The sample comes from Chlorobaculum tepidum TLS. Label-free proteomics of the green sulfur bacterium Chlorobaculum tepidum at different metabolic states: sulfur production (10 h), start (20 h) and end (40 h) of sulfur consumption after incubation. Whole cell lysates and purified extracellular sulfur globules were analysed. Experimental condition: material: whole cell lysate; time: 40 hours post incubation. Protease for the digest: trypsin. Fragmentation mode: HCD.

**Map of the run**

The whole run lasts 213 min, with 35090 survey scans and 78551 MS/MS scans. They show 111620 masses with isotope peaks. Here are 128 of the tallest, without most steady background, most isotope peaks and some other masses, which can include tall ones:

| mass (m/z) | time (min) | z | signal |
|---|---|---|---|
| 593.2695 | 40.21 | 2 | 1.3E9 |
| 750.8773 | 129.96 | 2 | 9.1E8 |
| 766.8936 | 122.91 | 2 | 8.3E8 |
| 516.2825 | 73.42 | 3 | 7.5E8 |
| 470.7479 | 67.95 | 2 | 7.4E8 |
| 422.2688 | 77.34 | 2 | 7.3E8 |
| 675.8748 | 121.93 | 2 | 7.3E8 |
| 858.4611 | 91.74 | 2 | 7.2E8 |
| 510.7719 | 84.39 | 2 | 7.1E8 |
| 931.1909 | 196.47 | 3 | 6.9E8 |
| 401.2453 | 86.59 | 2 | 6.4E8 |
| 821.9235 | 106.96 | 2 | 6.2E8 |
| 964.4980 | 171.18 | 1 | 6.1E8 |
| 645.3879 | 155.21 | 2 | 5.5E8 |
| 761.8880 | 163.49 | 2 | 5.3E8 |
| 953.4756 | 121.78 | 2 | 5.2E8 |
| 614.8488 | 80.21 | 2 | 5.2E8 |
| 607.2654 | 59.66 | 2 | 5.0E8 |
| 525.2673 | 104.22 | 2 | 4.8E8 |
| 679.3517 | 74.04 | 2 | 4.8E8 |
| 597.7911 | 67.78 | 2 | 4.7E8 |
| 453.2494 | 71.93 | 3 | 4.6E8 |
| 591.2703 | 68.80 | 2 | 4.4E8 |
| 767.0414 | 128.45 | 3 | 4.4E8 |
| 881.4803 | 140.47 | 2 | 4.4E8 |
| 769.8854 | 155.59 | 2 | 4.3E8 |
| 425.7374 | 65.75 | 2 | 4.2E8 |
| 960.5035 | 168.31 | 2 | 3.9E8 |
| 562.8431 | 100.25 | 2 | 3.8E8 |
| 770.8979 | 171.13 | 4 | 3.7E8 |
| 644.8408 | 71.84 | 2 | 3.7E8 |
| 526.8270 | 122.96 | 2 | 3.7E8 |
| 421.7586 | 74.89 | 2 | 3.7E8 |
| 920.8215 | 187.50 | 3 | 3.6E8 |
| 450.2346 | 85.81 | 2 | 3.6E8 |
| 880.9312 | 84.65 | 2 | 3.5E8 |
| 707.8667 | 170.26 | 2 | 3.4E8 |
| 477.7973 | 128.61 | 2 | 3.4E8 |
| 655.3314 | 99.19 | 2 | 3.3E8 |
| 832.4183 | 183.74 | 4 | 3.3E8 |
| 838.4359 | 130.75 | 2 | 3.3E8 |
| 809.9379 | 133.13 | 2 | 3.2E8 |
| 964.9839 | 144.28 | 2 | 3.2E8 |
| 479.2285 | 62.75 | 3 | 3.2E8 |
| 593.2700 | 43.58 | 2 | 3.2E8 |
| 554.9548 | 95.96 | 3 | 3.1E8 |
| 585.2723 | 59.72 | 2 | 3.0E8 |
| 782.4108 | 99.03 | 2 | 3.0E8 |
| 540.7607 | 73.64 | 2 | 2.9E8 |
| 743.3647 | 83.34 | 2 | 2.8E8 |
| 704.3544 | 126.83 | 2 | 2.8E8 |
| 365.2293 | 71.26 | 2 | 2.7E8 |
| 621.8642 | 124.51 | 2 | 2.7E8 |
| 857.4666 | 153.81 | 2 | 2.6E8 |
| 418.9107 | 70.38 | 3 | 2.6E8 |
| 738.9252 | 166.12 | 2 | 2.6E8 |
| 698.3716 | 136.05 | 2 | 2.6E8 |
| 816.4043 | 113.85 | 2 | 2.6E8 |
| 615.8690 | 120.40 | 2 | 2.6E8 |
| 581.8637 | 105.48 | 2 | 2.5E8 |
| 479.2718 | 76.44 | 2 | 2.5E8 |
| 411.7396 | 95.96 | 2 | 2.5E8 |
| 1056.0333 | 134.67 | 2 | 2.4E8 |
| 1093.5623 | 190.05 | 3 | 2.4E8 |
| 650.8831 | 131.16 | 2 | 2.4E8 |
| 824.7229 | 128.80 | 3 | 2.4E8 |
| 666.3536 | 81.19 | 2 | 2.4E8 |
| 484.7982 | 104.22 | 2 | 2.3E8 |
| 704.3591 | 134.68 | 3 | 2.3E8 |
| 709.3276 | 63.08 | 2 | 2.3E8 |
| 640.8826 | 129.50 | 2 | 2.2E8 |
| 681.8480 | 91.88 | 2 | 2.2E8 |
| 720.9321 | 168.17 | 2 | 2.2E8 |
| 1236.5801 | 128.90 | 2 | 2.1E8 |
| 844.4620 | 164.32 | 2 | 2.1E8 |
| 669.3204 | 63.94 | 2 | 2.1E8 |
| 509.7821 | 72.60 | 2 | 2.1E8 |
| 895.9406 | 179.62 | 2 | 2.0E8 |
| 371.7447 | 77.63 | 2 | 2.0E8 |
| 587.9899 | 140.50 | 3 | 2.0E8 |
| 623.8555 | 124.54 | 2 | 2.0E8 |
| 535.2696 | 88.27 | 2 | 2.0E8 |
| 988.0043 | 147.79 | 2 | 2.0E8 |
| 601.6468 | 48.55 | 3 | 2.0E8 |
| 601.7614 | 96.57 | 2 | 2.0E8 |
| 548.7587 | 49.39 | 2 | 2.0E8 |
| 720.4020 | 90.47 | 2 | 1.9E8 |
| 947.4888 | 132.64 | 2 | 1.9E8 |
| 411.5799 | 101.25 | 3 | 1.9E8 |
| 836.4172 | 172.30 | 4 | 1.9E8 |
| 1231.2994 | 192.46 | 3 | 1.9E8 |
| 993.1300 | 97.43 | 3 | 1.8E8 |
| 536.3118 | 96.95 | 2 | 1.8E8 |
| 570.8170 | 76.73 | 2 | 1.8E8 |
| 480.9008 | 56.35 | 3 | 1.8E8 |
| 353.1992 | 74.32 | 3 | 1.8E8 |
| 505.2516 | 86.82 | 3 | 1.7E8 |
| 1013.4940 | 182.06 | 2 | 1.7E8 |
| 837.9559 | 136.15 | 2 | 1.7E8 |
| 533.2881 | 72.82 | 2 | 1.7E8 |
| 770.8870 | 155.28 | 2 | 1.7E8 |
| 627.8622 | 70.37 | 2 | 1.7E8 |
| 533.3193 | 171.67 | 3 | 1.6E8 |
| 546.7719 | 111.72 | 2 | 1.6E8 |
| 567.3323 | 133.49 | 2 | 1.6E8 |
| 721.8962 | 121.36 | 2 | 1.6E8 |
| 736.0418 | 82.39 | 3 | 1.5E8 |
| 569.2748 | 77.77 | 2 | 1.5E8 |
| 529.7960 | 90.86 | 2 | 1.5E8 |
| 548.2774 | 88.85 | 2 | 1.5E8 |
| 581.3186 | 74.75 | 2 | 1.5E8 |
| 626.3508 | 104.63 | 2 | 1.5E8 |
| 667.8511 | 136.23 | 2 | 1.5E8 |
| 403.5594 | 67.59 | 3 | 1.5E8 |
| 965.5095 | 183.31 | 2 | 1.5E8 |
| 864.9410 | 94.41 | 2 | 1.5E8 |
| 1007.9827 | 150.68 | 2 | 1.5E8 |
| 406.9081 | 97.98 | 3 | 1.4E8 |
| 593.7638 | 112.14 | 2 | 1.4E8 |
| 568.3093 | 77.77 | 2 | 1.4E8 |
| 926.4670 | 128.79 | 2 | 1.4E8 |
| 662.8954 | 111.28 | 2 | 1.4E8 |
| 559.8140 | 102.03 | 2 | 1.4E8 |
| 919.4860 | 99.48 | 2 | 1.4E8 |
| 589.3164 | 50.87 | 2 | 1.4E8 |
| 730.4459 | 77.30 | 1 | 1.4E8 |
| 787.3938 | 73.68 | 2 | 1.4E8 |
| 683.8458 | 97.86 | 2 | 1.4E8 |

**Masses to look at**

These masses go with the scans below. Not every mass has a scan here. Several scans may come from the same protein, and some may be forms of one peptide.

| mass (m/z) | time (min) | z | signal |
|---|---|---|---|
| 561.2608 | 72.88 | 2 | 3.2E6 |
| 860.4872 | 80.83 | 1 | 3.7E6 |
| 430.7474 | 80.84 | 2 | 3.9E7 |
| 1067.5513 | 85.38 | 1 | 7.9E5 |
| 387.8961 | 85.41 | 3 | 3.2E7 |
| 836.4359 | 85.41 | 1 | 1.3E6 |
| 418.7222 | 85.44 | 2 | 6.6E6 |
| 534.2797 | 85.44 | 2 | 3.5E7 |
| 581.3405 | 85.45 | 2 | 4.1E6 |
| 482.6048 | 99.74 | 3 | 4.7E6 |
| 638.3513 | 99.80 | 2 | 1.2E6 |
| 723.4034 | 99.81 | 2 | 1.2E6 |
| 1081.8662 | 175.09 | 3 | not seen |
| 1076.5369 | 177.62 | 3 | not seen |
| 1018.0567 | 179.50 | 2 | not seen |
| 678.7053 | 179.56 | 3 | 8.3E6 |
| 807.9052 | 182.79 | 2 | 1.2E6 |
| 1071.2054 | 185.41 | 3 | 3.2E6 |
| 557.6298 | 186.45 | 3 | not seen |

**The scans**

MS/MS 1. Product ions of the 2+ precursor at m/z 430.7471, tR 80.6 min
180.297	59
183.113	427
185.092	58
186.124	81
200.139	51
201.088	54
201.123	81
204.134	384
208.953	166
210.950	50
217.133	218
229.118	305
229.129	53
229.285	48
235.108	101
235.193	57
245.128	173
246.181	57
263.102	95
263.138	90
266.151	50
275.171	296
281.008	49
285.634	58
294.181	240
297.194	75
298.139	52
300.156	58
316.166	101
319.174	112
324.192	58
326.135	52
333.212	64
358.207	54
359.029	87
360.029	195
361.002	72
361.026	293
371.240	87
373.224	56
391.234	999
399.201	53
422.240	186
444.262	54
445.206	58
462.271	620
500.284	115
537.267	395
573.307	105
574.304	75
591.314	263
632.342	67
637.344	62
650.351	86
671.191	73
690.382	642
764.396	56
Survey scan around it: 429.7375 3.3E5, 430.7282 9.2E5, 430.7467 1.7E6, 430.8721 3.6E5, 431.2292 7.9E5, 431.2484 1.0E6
Peptide candidates:
#1 AVVEAPFK | 99%
From: Transcription termination/antitermination protein NusG (nusG, Q8KG20)
Interpreted peaks: 294.181 y2 | 298.139 internal EAP | 300.156 internal VEA | 316.166 internal APF | 373.224 y3-H2O | 391.234 y3 | 444.262 y4-H2O | 445.206 internal EAPF | 462.271 y4 | 573.307 y5-H2O | 591.314 y5 | 690.382 y6

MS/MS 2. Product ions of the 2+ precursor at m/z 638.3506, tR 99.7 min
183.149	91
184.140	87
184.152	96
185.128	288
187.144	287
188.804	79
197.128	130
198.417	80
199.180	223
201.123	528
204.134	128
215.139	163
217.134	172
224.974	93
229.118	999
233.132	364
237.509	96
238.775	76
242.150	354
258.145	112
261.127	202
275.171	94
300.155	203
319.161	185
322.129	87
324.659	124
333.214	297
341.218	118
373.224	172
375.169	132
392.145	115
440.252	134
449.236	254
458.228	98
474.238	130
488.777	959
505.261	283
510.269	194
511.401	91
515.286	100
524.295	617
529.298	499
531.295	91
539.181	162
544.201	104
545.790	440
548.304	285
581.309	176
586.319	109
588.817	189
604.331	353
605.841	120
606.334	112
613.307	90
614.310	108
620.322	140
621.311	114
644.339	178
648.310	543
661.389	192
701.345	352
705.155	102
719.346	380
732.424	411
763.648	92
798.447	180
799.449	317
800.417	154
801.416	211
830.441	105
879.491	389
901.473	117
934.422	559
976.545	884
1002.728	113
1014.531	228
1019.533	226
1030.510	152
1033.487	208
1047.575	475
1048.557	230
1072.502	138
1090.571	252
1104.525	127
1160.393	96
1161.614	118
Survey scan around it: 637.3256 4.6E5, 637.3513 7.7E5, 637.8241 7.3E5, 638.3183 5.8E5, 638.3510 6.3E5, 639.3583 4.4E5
Peptide candidates:
#1 VEAPFKVGDSVK | 99%
From: Transcription termination/antitermination protein NusG (nusG, Q8KG20)
Interpreted peaks: 201.123 a2 | 229.118 b2 | 300.155 b3 | 333.214 y3 | 373.224 internal PFK | 440.252 y8(2+) | 488.777 y9(2+) | 505.261 y5 | 515.286 y10-H2O(2+) | 524.295 y10(2+) | 586.319 y6-H2O | 588.817 y11(2+) | 604.331 y6 | 644.339 internal PFKVGD | 732.424 y7 | 879.491 y8 | 976.545 y9 | 1030.510 b10 | 1047.575 y10

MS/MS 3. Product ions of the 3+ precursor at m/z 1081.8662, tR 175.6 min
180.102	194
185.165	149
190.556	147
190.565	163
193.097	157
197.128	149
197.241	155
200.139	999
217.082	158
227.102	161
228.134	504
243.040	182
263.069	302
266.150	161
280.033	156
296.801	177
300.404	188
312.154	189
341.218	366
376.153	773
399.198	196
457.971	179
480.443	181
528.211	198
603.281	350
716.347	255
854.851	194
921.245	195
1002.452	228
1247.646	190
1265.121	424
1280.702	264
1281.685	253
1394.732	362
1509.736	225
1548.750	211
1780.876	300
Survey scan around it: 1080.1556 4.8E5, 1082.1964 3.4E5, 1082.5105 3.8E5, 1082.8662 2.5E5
Peptide candidates:
#1 NLIM[Oxidation]DIPSVM[Oxidation]GFLGVDDNPTPLRPDEVEK | 90%
From: Transcription termination/antitermination protein NusG (nusG, Q8KG20)
Interpreted peaks: 200.139 a2 | 228.134 b2 | 341.218 b3 | 376.153 internal IM[Oxidation]D | 603.281 b5 | 716.347 y6 | 1280.702 y11 | 1394.732 y12 | 1509.736 y13 | 1780.876 y16

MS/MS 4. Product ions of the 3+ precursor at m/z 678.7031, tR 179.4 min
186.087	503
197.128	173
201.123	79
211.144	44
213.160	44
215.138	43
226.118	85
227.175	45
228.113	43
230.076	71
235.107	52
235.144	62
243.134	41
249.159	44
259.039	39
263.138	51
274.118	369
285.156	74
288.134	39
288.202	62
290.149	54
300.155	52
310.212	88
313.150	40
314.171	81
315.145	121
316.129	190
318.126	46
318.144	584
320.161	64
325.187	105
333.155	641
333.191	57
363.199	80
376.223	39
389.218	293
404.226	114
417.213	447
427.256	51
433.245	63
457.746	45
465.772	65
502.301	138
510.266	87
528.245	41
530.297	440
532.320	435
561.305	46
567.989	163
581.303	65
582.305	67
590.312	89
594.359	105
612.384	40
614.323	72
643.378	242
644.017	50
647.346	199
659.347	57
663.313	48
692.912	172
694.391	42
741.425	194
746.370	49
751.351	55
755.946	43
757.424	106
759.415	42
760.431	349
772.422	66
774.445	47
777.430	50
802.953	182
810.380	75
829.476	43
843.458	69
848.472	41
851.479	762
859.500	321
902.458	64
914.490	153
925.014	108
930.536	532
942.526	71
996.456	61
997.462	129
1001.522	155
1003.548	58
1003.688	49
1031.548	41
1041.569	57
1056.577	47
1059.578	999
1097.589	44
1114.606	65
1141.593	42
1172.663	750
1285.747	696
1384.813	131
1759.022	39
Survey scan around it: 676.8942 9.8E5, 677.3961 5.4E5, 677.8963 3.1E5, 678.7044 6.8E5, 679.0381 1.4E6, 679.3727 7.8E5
Peptide candidates:
#1 NAFPGYVLIEAVLDKQTR | 99%
From: Transcription termination/antitermination protein NusG (nusG, Q8KG20)
Interpreted peaks: 186.087 b2 | 213.160 internal VL | 215.138 internal IE-CO | 227.175 internal LI | 235.144 internal YV-CO | 243.134 internal IE | 263.138 internal YV | 300.155 internal EAV | 314.171 internal IEA | 315.145 b3-H2O | 316.129 b3-NH3 | 318.144 internal PGY | 320.161 internal GYV | 333.155 b3 | 376.223 internal YVL | 404.226 y3 | 417.213 internal PGYV | 427.256 internal LIEA | 433.245 internal GYVL | 465.772 y8(2+) | 530.297 y9(2+) | 532.320 y4 | 567.989 y15(3+) | 643.378 y11(2+) | 647.346 y5 | 692.912 y12(2+) | 760.431 y6 | 774.445 y13(2+) | 802.953 y14(2+) | 851.479 y15(2+) | 859.500 y7 | 925.014 y16(2+) | 930.536 y8 | 1041.569 y9-H2O | 1059.578 y9 | 1172.663 y10 | 1285.747 y11 | 1384.813 y12

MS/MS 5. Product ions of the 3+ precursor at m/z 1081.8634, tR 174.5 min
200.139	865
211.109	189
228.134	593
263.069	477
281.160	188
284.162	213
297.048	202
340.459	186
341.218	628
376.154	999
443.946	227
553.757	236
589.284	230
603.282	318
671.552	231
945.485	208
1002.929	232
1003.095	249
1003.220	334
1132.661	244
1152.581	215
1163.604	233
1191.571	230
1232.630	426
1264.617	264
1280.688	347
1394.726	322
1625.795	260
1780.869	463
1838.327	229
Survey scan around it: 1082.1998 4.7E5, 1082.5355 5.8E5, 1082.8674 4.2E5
Same precursor as scan 3. Recurring here: that scan's b2, b3, b5, y11, y12 and y16.
Peptide candidates:
#1 NLIM[Oxidation]DIPSVM[Oxidation]GFLGVDDNPTPLRPDEVEK | 90%
From: Transcription termination/antitermination protein NusG (nusG, Q8KG20)
Interpreted peaks: 200.139 a2 | 211.109 b2-NH3 | 228.134 b2 | 284.162 internal PSV | 341.218 b3 | 376.154 internal IM[Oxidation]D | 603.282 b5 | 1280.688 y11 | 1394.726 y12 | 1780.869 y16

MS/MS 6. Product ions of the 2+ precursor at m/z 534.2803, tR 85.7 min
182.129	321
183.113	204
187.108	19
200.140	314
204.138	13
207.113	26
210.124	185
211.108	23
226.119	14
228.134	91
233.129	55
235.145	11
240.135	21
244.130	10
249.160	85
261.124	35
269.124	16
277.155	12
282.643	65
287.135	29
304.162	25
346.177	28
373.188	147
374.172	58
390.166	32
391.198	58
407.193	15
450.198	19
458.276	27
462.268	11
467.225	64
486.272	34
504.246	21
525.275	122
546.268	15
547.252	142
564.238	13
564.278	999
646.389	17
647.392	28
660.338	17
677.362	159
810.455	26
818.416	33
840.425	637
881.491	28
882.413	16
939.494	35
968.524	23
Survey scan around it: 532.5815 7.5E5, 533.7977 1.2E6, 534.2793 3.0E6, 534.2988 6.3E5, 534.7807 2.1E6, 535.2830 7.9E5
Peptide candidates:
#1 QVYIPYER | 99%
From: Transcription termination/antitermination protein NusG (nusG, Q8KG20)
Interpreted peaks: 200.140 a2 | 210.124 b2-H2O | 211.108 b2-NH3 | 228.134 b2 | 233.129 internal PY-CO | 249.160 internal YI-CO | 261.124 internal PY | 277.155 internal YI | 282.643 y4(2+) | 287.135 y2-NH3 | 304.162 y2 | 373.188 b3-H2O | 374.172 b3-NH3 | 390.166 internal PYE | 391.198 b3 | 450.198 y3-NH3 | 467.225 y3 | 486.272 b4-H2O | 525.275 precursor-H2O(2+) | 546.268 y4-H2O | 547.252 y4-NH3 | 564.278 y4 | 660.338 y5-NH3 | 677.362 y5 | 840.425 y6 | 939.494 y7

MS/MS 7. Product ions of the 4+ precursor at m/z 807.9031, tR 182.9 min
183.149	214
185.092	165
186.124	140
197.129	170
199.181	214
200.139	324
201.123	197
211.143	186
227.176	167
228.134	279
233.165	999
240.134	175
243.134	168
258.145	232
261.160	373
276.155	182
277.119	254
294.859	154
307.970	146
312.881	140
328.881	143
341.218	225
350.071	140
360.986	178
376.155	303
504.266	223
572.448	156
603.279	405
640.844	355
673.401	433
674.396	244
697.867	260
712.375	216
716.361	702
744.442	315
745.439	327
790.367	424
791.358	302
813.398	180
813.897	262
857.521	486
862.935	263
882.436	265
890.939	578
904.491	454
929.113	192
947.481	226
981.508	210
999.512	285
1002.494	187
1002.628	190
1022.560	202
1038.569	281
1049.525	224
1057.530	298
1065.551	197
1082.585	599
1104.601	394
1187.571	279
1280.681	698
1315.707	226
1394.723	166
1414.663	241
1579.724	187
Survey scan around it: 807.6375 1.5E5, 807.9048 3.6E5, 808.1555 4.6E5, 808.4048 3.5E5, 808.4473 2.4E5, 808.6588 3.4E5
Peptide candidates:
#1 NLIM[Oxidation]DIPSVMGFLGVDDNPTPLRPDEVEK picked at isotope +1 | 99%
From: Transcription termination/antitermination protein NusG (nusG, Q8KG20)
Interpreted peaks: 200.139 a2 | 228.134 b2 | 258.145 y2-H2O | 276.155 y2 | 341.218 b3 | 376.155 internal IM[Oxidation]D | 504.266 y4 | 603.279 b5 | 640.844 y11(2+) | 697.867 y12(2+) | 716.361 b6 | 882.436 b8-H2O | 890.939 y16(2+) | 947.481 y17(2+) | 981.508 b9-H2O | 999.512 b9 | 1049.525 y19(2+) | 1065.551 y9-NH3 | 1082.585 y9 | 1187.571 b11 | 1280.681 y11 | 1394.723 y12

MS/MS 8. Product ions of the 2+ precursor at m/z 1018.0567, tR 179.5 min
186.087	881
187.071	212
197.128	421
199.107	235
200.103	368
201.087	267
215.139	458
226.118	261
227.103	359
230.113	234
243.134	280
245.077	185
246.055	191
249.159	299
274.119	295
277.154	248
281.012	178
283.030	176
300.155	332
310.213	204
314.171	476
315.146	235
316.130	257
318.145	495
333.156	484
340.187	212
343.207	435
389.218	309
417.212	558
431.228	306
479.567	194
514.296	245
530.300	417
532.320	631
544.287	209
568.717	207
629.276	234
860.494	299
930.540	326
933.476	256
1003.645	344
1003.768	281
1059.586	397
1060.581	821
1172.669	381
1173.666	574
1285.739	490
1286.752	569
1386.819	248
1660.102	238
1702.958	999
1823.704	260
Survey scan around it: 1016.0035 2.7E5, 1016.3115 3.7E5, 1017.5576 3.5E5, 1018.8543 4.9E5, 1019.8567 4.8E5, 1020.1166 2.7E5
Peptide candidates:
#1 NAFPGYVLIEAVLDKQTR picked at isotope +1 | 90%
From: Transcription termination/antitermination protein NusG (nusG, Q8KG20)
Interpreted peaks: 186.087 b2 | 300.155 internal EAV | 314.171 internal IEA | 315.146 b3-H2O | 316.130 b3-NH3 | 318.145 internal PGY | 333.156 b3 | 417.212 internal PGYV | 530.300 y9(2+) | 532.320 y4 | 930.540 y8 | 1059.586 y9 | 1060.581 y9 M+1 | 1172.669 y10 | 1173.666 y10 M+1 | 1285.739 y11 | 1286.752 y11 M+1

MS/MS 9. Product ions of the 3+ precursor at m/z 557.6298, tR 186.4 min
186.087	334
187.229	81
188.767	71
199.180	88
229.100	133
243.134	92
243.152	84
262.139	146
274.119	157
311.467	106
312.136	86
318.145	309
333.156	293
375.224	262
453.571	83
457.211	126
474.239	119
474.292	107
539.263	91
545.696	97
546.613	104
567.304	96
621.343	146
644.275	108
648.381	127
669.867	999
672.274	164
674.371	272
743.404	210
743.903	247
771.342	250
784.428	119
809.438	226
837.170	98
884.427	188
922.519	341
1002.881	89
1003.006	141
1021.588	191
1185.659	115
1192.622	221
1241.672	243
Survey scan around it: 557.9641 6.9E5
Compared with scan 4, the neutral mass is about 363.22 Da lighter. The peaks in common include that scan's b2 and b3. Shifted by that mass, divided by the ion's charge: scan 4's y10 to 809.438 (y7 here), y11 to 922.519 (y8 here), y12 to 1021.588 (y9 here), y14(2+) to 621.343 (y11(2+) here), y15(2+) to 669.867 (y12(2+) here).
Peptide candidates:
#1 NAFPGYVLIEAVLDK, carrying a sodium ion in place of a proton (+21.982 Da) at an undetermined site | 90%
From: Transcription termination/antitermination protein NusG (nusG, Q8KG20)
Interpreted peaks: 186.087 b2 | 262.139 y2 | 318.145 internal PGY | 333.156 b3 | 375.224 y3 | 474.292 y4 | 621.343 y11(2+) | 669.867 y12(2+) | 743.404 y13(2+) | 743.903 y13(2+) M+1 | 809.438 y7 | 922.519 y8 | 1021.588 y9 | 1241.672 y11

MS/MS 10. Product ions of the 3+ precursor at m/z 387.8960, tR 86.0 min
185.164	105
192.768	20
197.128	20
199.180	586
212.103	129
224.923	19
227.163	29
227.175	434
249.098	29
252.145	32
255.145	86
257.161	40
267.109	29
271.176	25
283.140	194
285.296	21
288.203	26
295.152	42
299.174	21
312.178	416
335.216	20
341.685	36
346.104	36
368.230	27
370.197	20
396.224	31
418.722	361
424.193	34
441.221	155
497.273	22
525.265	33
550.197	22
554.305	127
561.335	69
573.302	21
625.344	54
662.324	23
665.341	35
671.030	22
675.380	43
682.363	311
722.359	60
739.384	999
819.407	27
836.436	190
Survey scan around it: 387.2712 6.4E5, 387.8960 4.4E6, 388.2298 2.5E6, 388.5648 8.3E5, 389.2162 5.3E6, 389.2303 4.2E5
Peptide candidates:
#1 ILVPGGAIEHR | 99%
From: Transcription termination/antitermination protein NusG (nusG, Q8KG20)
Interpreted peaks: 197.128 internal VP | 199.180 a2 | 212.103 internal PGG | 227.175 b2 | 249.098 internal EH-H2O | 267.109 internal EH | 283.140 internal PGGA | 295.152 y2-NH3 | 299.174 internal GGAI | 312.178 y2 | 341.685 y6(2+) | 370.197 y7(2+) | 396.224 internal PGGAI | 418.722 y8(2+) | 424.193 y3-NH3 | 441.221 y3 | 525.265 internal PGGAIE | 554.305 y4 | 625.344 y5 | 665.341 y6-NH3 | 682.363 y6 | 722.359 y7-NH3 | 739.384 y7 | 819.407 y8-NH3 | 836.436 y8

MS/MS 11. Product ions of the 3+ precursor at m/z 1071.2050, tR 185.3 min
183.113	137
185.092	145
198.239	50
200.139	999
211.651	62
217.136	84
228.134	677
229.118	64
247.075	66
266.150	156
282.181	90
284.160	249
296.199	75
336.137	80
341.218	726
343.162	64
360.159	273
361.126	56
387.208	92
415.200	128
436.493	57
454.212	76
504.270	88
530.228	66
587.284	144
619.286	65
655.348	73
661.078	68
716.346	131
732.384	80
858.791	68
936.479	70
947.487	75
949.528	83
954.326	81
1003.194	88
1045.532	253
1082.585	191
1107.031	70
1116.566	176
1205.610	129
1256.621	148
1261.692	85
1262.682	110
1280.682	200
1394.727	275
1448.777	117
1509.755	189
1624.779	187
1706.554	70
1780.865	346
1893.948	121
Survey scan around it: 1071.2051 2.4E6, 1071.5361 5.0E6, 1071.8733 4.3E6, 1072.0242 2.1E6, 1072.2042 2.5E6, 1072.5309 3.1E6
Against scan 5, the neutral mass is about 31.98 Da lighter. The peaks in common include that scan's b2, b3, y11, y12 and y16.
Peptide candidates:
#1 NLIMDIPSVMGFLGVDDNPTPLRPDEVEK | 99%
From: Transcription termination/antitermination protein NusG (nusG, Q8KG20)
Interpreted peaks: 185.092 internal PS | 200.139 a2 | 228.134 b2 | 229.118 internal DI | 247.075 internal MD | 266.150 internal PSV-H2O | 284.160 internal PSV | 336.137 internal MGF | 341.218 b3 | 360.159 internal IMD | 415.200 internal PSVM | 504.270 y4 | 587.284 b5 | 619.286 internal PSVMGF | 716.346 y6 | 947.487 y17(2+) | 1082.585 y9 | 1256.621 y23(2+) | 1262.682 y11-H2O | 1280.682 y11 | 1394.727 y12 | 1509.755 y13 | 1624.779 y14 | 1780.865 y16 | 1893.948 y17

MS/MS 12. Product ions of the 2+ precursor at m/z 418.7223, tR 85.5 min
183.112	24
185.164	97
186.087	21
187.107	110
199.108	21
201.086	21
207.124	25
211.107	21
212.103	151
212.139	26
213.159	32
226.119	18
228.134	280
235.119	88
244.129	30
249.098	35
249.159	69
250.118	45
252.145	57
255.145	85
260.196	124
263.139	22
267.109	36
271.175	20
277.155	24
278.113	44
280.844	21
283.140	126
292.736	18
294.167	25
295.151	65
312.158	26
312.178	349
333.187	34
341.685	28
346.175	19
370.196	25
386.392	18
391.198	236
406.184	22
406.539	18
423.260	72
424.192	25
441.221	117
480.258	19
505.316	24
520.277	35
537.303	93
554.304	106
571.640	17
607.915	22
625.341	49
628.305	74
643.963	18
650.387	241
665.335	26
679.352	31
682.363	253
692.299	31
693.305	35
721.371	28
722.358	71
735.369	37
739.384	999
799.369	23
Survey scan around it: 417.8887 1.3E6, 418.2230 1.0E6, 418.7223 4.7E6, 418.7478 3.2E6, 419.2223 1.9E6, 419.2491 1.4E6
Compared with scan 10, the neutral mass is about 325.24 Da lighter. Recurring here: that scan's y2, y3, y4, y5, y6, y6(2+), y7 and y7(2+).
Peptide candidates:
#1 PGGAIEHR | 99%
From: Transcription termination/antitermination protein NusG (nusG, Q8KG20)
Interpreted peaks: 186.087 internal GGA | 212.103 b3 | 249.098 internal EH-H2O | 255.145 a4 | 267.109 internal EH | 283.140 b4 | 294.167 y2-H2O | 295.151 y2-NH3 | 312.178 y2 | 341.685 y6(2+) | 370.196 y7(2+) | 424.192 y3-NH3 | 441.221 y3 | 554.304 y4 | 625.341 y5 | 665.335 y6-NH3 | 682.363 y6 | 721.371 y7-H2O | 722.358 y7-NH3 | 739.384 y7

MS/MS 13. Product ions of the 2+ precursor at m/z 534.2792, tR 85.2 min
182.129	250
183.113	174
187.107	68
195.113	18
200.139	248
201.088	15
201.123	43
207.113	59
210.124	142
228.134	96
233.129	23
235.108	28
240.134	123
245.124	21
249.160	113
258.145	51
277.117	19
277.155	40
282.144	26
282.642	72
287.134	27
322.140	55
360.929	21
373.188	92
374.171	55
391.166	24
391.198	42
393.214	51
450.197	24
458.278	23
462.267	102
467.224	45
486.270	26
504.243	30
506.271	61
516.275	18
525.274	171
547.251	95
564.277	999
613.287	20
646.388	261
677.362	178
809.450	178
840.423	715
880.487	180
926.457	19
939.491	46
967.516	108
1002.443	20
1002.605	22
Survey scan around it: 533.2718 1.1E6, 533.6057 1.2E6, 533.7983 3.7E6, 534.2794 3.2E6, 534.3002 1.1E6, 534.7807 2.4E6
The same precursor as scan 6. The peaks in common include that scan's b2, b3, y3, y4, y4(2+), y5, y6 and y7.
Peptide candidates:
#1 QVYIPYER | 99%
From: Transcription termination/antitermination protein NusG (nusG, Q8KG20)
Interpreted peaks: 200.139 a2 | 210.124 b2-H2O | 228.134 b2 | 249.160 internal YI-CO | 277.155 internal YI | 282.642 y4(2+) | 287.134 y2-NH3 | 373.188 b3-H2O | 374.171 b3-NH3 | 391.198 b3 | 450.197 y3-NH3 | 467.224 y3 | 486.270 b4-H2O | 525.274 precursor-H2O(2+) | 547.251 y4-NH3 | 564.277 y4 | 677.362 y5 | 840.423 y6 | 939.491 y7
Likely also present: VSAYIASISR (2+), giving 187.107 b2 | 258.145 b3 | 462.267 y4 | 646.388 y6 | 809.450 y7 | 880.487 y8 | 967.516 y9

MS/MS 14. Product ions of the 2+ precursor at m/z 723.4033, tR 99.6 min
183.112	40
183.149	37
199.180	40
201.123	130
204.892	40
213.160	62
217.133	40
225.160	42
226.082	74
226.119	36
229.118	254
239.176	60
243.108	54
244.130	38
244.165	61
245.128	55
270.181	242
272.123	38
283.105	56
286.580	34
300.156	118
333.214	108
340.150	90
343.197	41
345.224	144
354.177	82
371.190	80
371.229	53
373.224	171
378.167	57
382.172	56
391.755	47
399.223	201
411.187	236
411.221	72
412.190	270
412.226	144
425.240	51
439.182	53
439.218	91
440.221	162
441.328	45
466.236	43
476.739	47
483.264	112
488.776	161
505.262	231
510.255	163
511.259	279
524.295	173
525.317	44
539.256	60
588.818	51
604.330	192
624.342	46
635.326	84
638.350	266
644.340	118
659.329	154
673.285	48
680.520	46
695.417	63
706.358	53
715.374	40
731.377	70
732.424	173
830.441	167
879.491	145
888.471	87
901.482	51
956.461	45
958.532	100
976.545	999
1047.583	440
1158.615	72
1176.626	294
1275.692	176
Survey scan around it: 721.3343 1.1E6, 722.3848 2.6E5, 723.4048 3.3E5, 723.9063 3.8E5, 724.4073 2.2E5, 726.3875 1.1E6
Against scan 2, this peptide measures about 170.11 Da heavier. Shared peaks include scan 2's y6, y7, y8, y9, y9(2+), y10, y10(2+) and y11(2+). Shifted by that mass: that scan's b2 to 399.223 (b4 here).
Peptide candidates:
#1 AVVEAPFKVGDSVK | 99%
From: Transcription termination/antitermination protein NusG (nusG, Q8KG20)
Interpreted peaks: 201.123 internal VE-CO | 217.133 internal PF-CO | 229.118 internal VE | 245.128 internal PF | 270.181 b3 | 272.123 internal VGD | 300.156 internal VEA | 333.214 y3 | 371.229 a4 | 373.224 internal PFK | 399.223 b4 | 488.776 y9(2+) | 505.262 y5 | 524.295 y10(2+) | 588.818 y11(2+) | 604.330 y6 | 638.350 y12(2+) | 644.340 internal PFKVGD | 732.424 y7 | 879.491 y8 | 958.532 y9-H2O | 976.545 y9 | 1047.583 y10 | 1158.615 y11-H2O | 1176.626 y11 | 1275.692 y12

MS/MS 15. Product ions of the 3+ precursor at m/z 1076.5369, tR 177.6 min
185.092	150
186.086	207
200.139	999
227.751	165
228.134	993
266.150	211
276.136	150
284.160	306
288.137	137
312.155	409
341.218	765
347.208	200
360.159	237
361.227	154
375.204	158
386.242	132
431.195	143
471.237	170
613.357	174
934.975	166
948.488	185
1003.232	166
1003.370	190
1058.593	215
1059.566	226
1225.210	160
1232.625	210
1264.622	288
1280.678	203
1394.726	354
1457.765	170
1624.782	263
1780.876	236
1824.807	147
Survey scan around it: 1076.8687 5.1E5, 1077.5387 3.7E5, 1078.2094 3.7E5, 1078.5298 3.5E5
Relative to scan 5, this peptide measures about 15.98 Da lighter. Recurring here: scan 5's b2, b3, y11, y12 and y16.
Peptide candidates:
#1 NLIMDIPSVM[Oxidation]GFLGVDDNPTPLRPDEVEK | 90%
From: Transcription termination/antitermination protein NusG (nusG, Q8KG20)
Interpreted peaks: 185.092 internal PS | 200.139 a2 | 228.134 b2 | 266.150 internal PSV-H2O | 284.160 internal PSV | 341.218 b3 | 360.159 internal IMD | 375.204 internal GFLG | 431.195 internal PSVM[Oxidation] | 1232.625 y23-CH4SO(2+) | 1264.622 y23(2+) | 1280.678 y11 | 1394.726 y12 | 1624.782 y14 | 1780.876 y16

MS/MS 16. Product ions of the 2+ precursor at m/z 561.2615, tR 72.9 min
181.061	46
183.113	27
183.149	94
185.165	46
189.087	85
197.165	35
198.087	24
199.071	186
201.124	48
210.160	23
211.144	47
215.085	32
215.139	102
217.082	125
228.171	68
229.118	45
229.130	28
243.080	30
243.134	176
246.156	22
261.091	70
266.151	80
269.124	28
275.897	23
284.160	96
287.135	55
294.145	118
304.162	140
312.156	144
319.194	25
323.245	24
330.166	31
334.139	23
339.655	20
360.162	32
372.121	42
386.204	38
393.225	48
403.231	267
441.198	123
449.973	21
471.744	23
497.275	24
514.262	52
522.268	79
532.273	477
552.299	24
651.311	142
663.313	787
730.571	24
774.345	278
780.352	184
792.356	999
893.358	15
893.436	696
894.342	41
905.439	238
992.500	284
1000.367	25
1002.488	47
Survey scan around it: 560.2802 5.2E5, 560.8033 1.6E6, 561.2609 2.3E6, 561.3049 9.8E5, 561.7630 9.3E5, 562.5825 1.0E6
Peptide candidates:
#1 ESIEMEVER | 99%
From: Transcription termination/antitermination protein NusG (nusG, Q8KG20)
Interpreted peaks: 183.113 internal SI-H2O | 189.087 a2 | 199.071 b2-H2O | 201.124 internal SI | 215.139 internal IE-CO | 217.082 b2 | 229.118 internal EV | 243.080 internal EM-H2O | 243.134 internal IE | 261.091 internal EM | 287.135 y2-NH3 | 304.162 y2 | 312.156 b3-H2O | 330.166 b3 | 386.204 y3-NH3 | 403.231 y3 | 441.198 b4-H2O | 514.262 y4-H2O | 532.273 y4 | 663.313 y5 | 774.345 y6-H2O | 792.356 y6 | 905.439 y7
Likely also present: KVLEEEFAR (2+), giving 228.171 b2 | 246.156 y2 | 393.225 y3 | 522.268 y4 | 651.311 y5 | 780.352 y6 | 893.436 y7 | 992.500 y8

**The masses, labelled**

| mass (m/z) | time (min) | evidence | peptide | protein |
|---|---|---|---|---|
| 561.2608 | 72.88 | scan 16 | ESIEMEVER | nusG |
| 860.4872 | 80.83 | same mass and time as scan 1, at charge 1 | AVVEAPFK | nusG |
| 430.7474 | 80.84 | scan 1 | AVVEAPFK | nusG |
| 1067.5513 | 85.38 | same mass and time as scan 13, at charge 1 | QVYIPYER | nusG |
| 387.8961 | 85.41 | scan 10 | ILVPGGAIEHR | nusG |
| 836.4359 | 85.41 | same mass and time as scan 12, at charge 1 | PGGAIEHR | nusG |
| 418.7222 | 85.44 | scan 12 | PGGAIEHR | nusG |
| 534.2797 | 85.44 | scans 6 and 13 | QVYIPYER | nusG |
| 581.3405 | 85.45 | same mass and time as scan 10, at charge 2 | ILVPGGAIEHR | nusG |
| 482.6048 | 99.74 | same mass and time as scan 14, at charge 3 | AVVEAPFKVGDSVK | nusG |
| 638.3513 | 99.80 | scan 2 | VEAPFKVGDSVK | nusG |
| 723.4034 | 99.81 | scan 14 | AVVEAPFKVGDSVK | nusG |
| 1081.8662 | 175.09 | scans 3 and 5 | NLIM[Oxidation]DIPSVM[Oxidation]GFLGVDDNPTPLRPDEVEK | nusG |
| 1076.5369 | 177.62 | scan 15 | NLIMDIPSVM[Oxidation]GFLGVDDNPTPLRPDEVEK | nusG |
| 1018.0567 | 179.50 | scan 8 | NAFPGYVLIEAVLDKQTR picked at isotope +1 | nusG |
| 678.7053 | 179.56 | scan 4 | NAFPGYVLIEAVLDKQTR | nusG |
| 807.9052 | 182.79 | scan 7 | NLIM[Oxidation]DIPSVMGFLGVDDNPTPLRPDEVEK picked at isotope +1 | nusG |
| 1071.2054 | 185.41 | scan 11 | NLIMDIPSVMGFLGVDDNPTPLRPDEVEK | nusG |
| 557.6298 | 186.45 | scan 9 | NAFPGYVLIEAVLDK plus a sodium ion in place of a proton (+21.982 Da), site not determined | nusG |

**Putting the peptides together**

- Scans 1, 2, 3, 4, 5, 6, 7, 8, 9, 10, 11, 12, 13, 14, 15 and 16: 10 peptides of Transcription termination/antitermination protein NusG (nusG, Q8KG20). These scans cover residues 33-41, 50-57 and 72-143 of its 191 residues.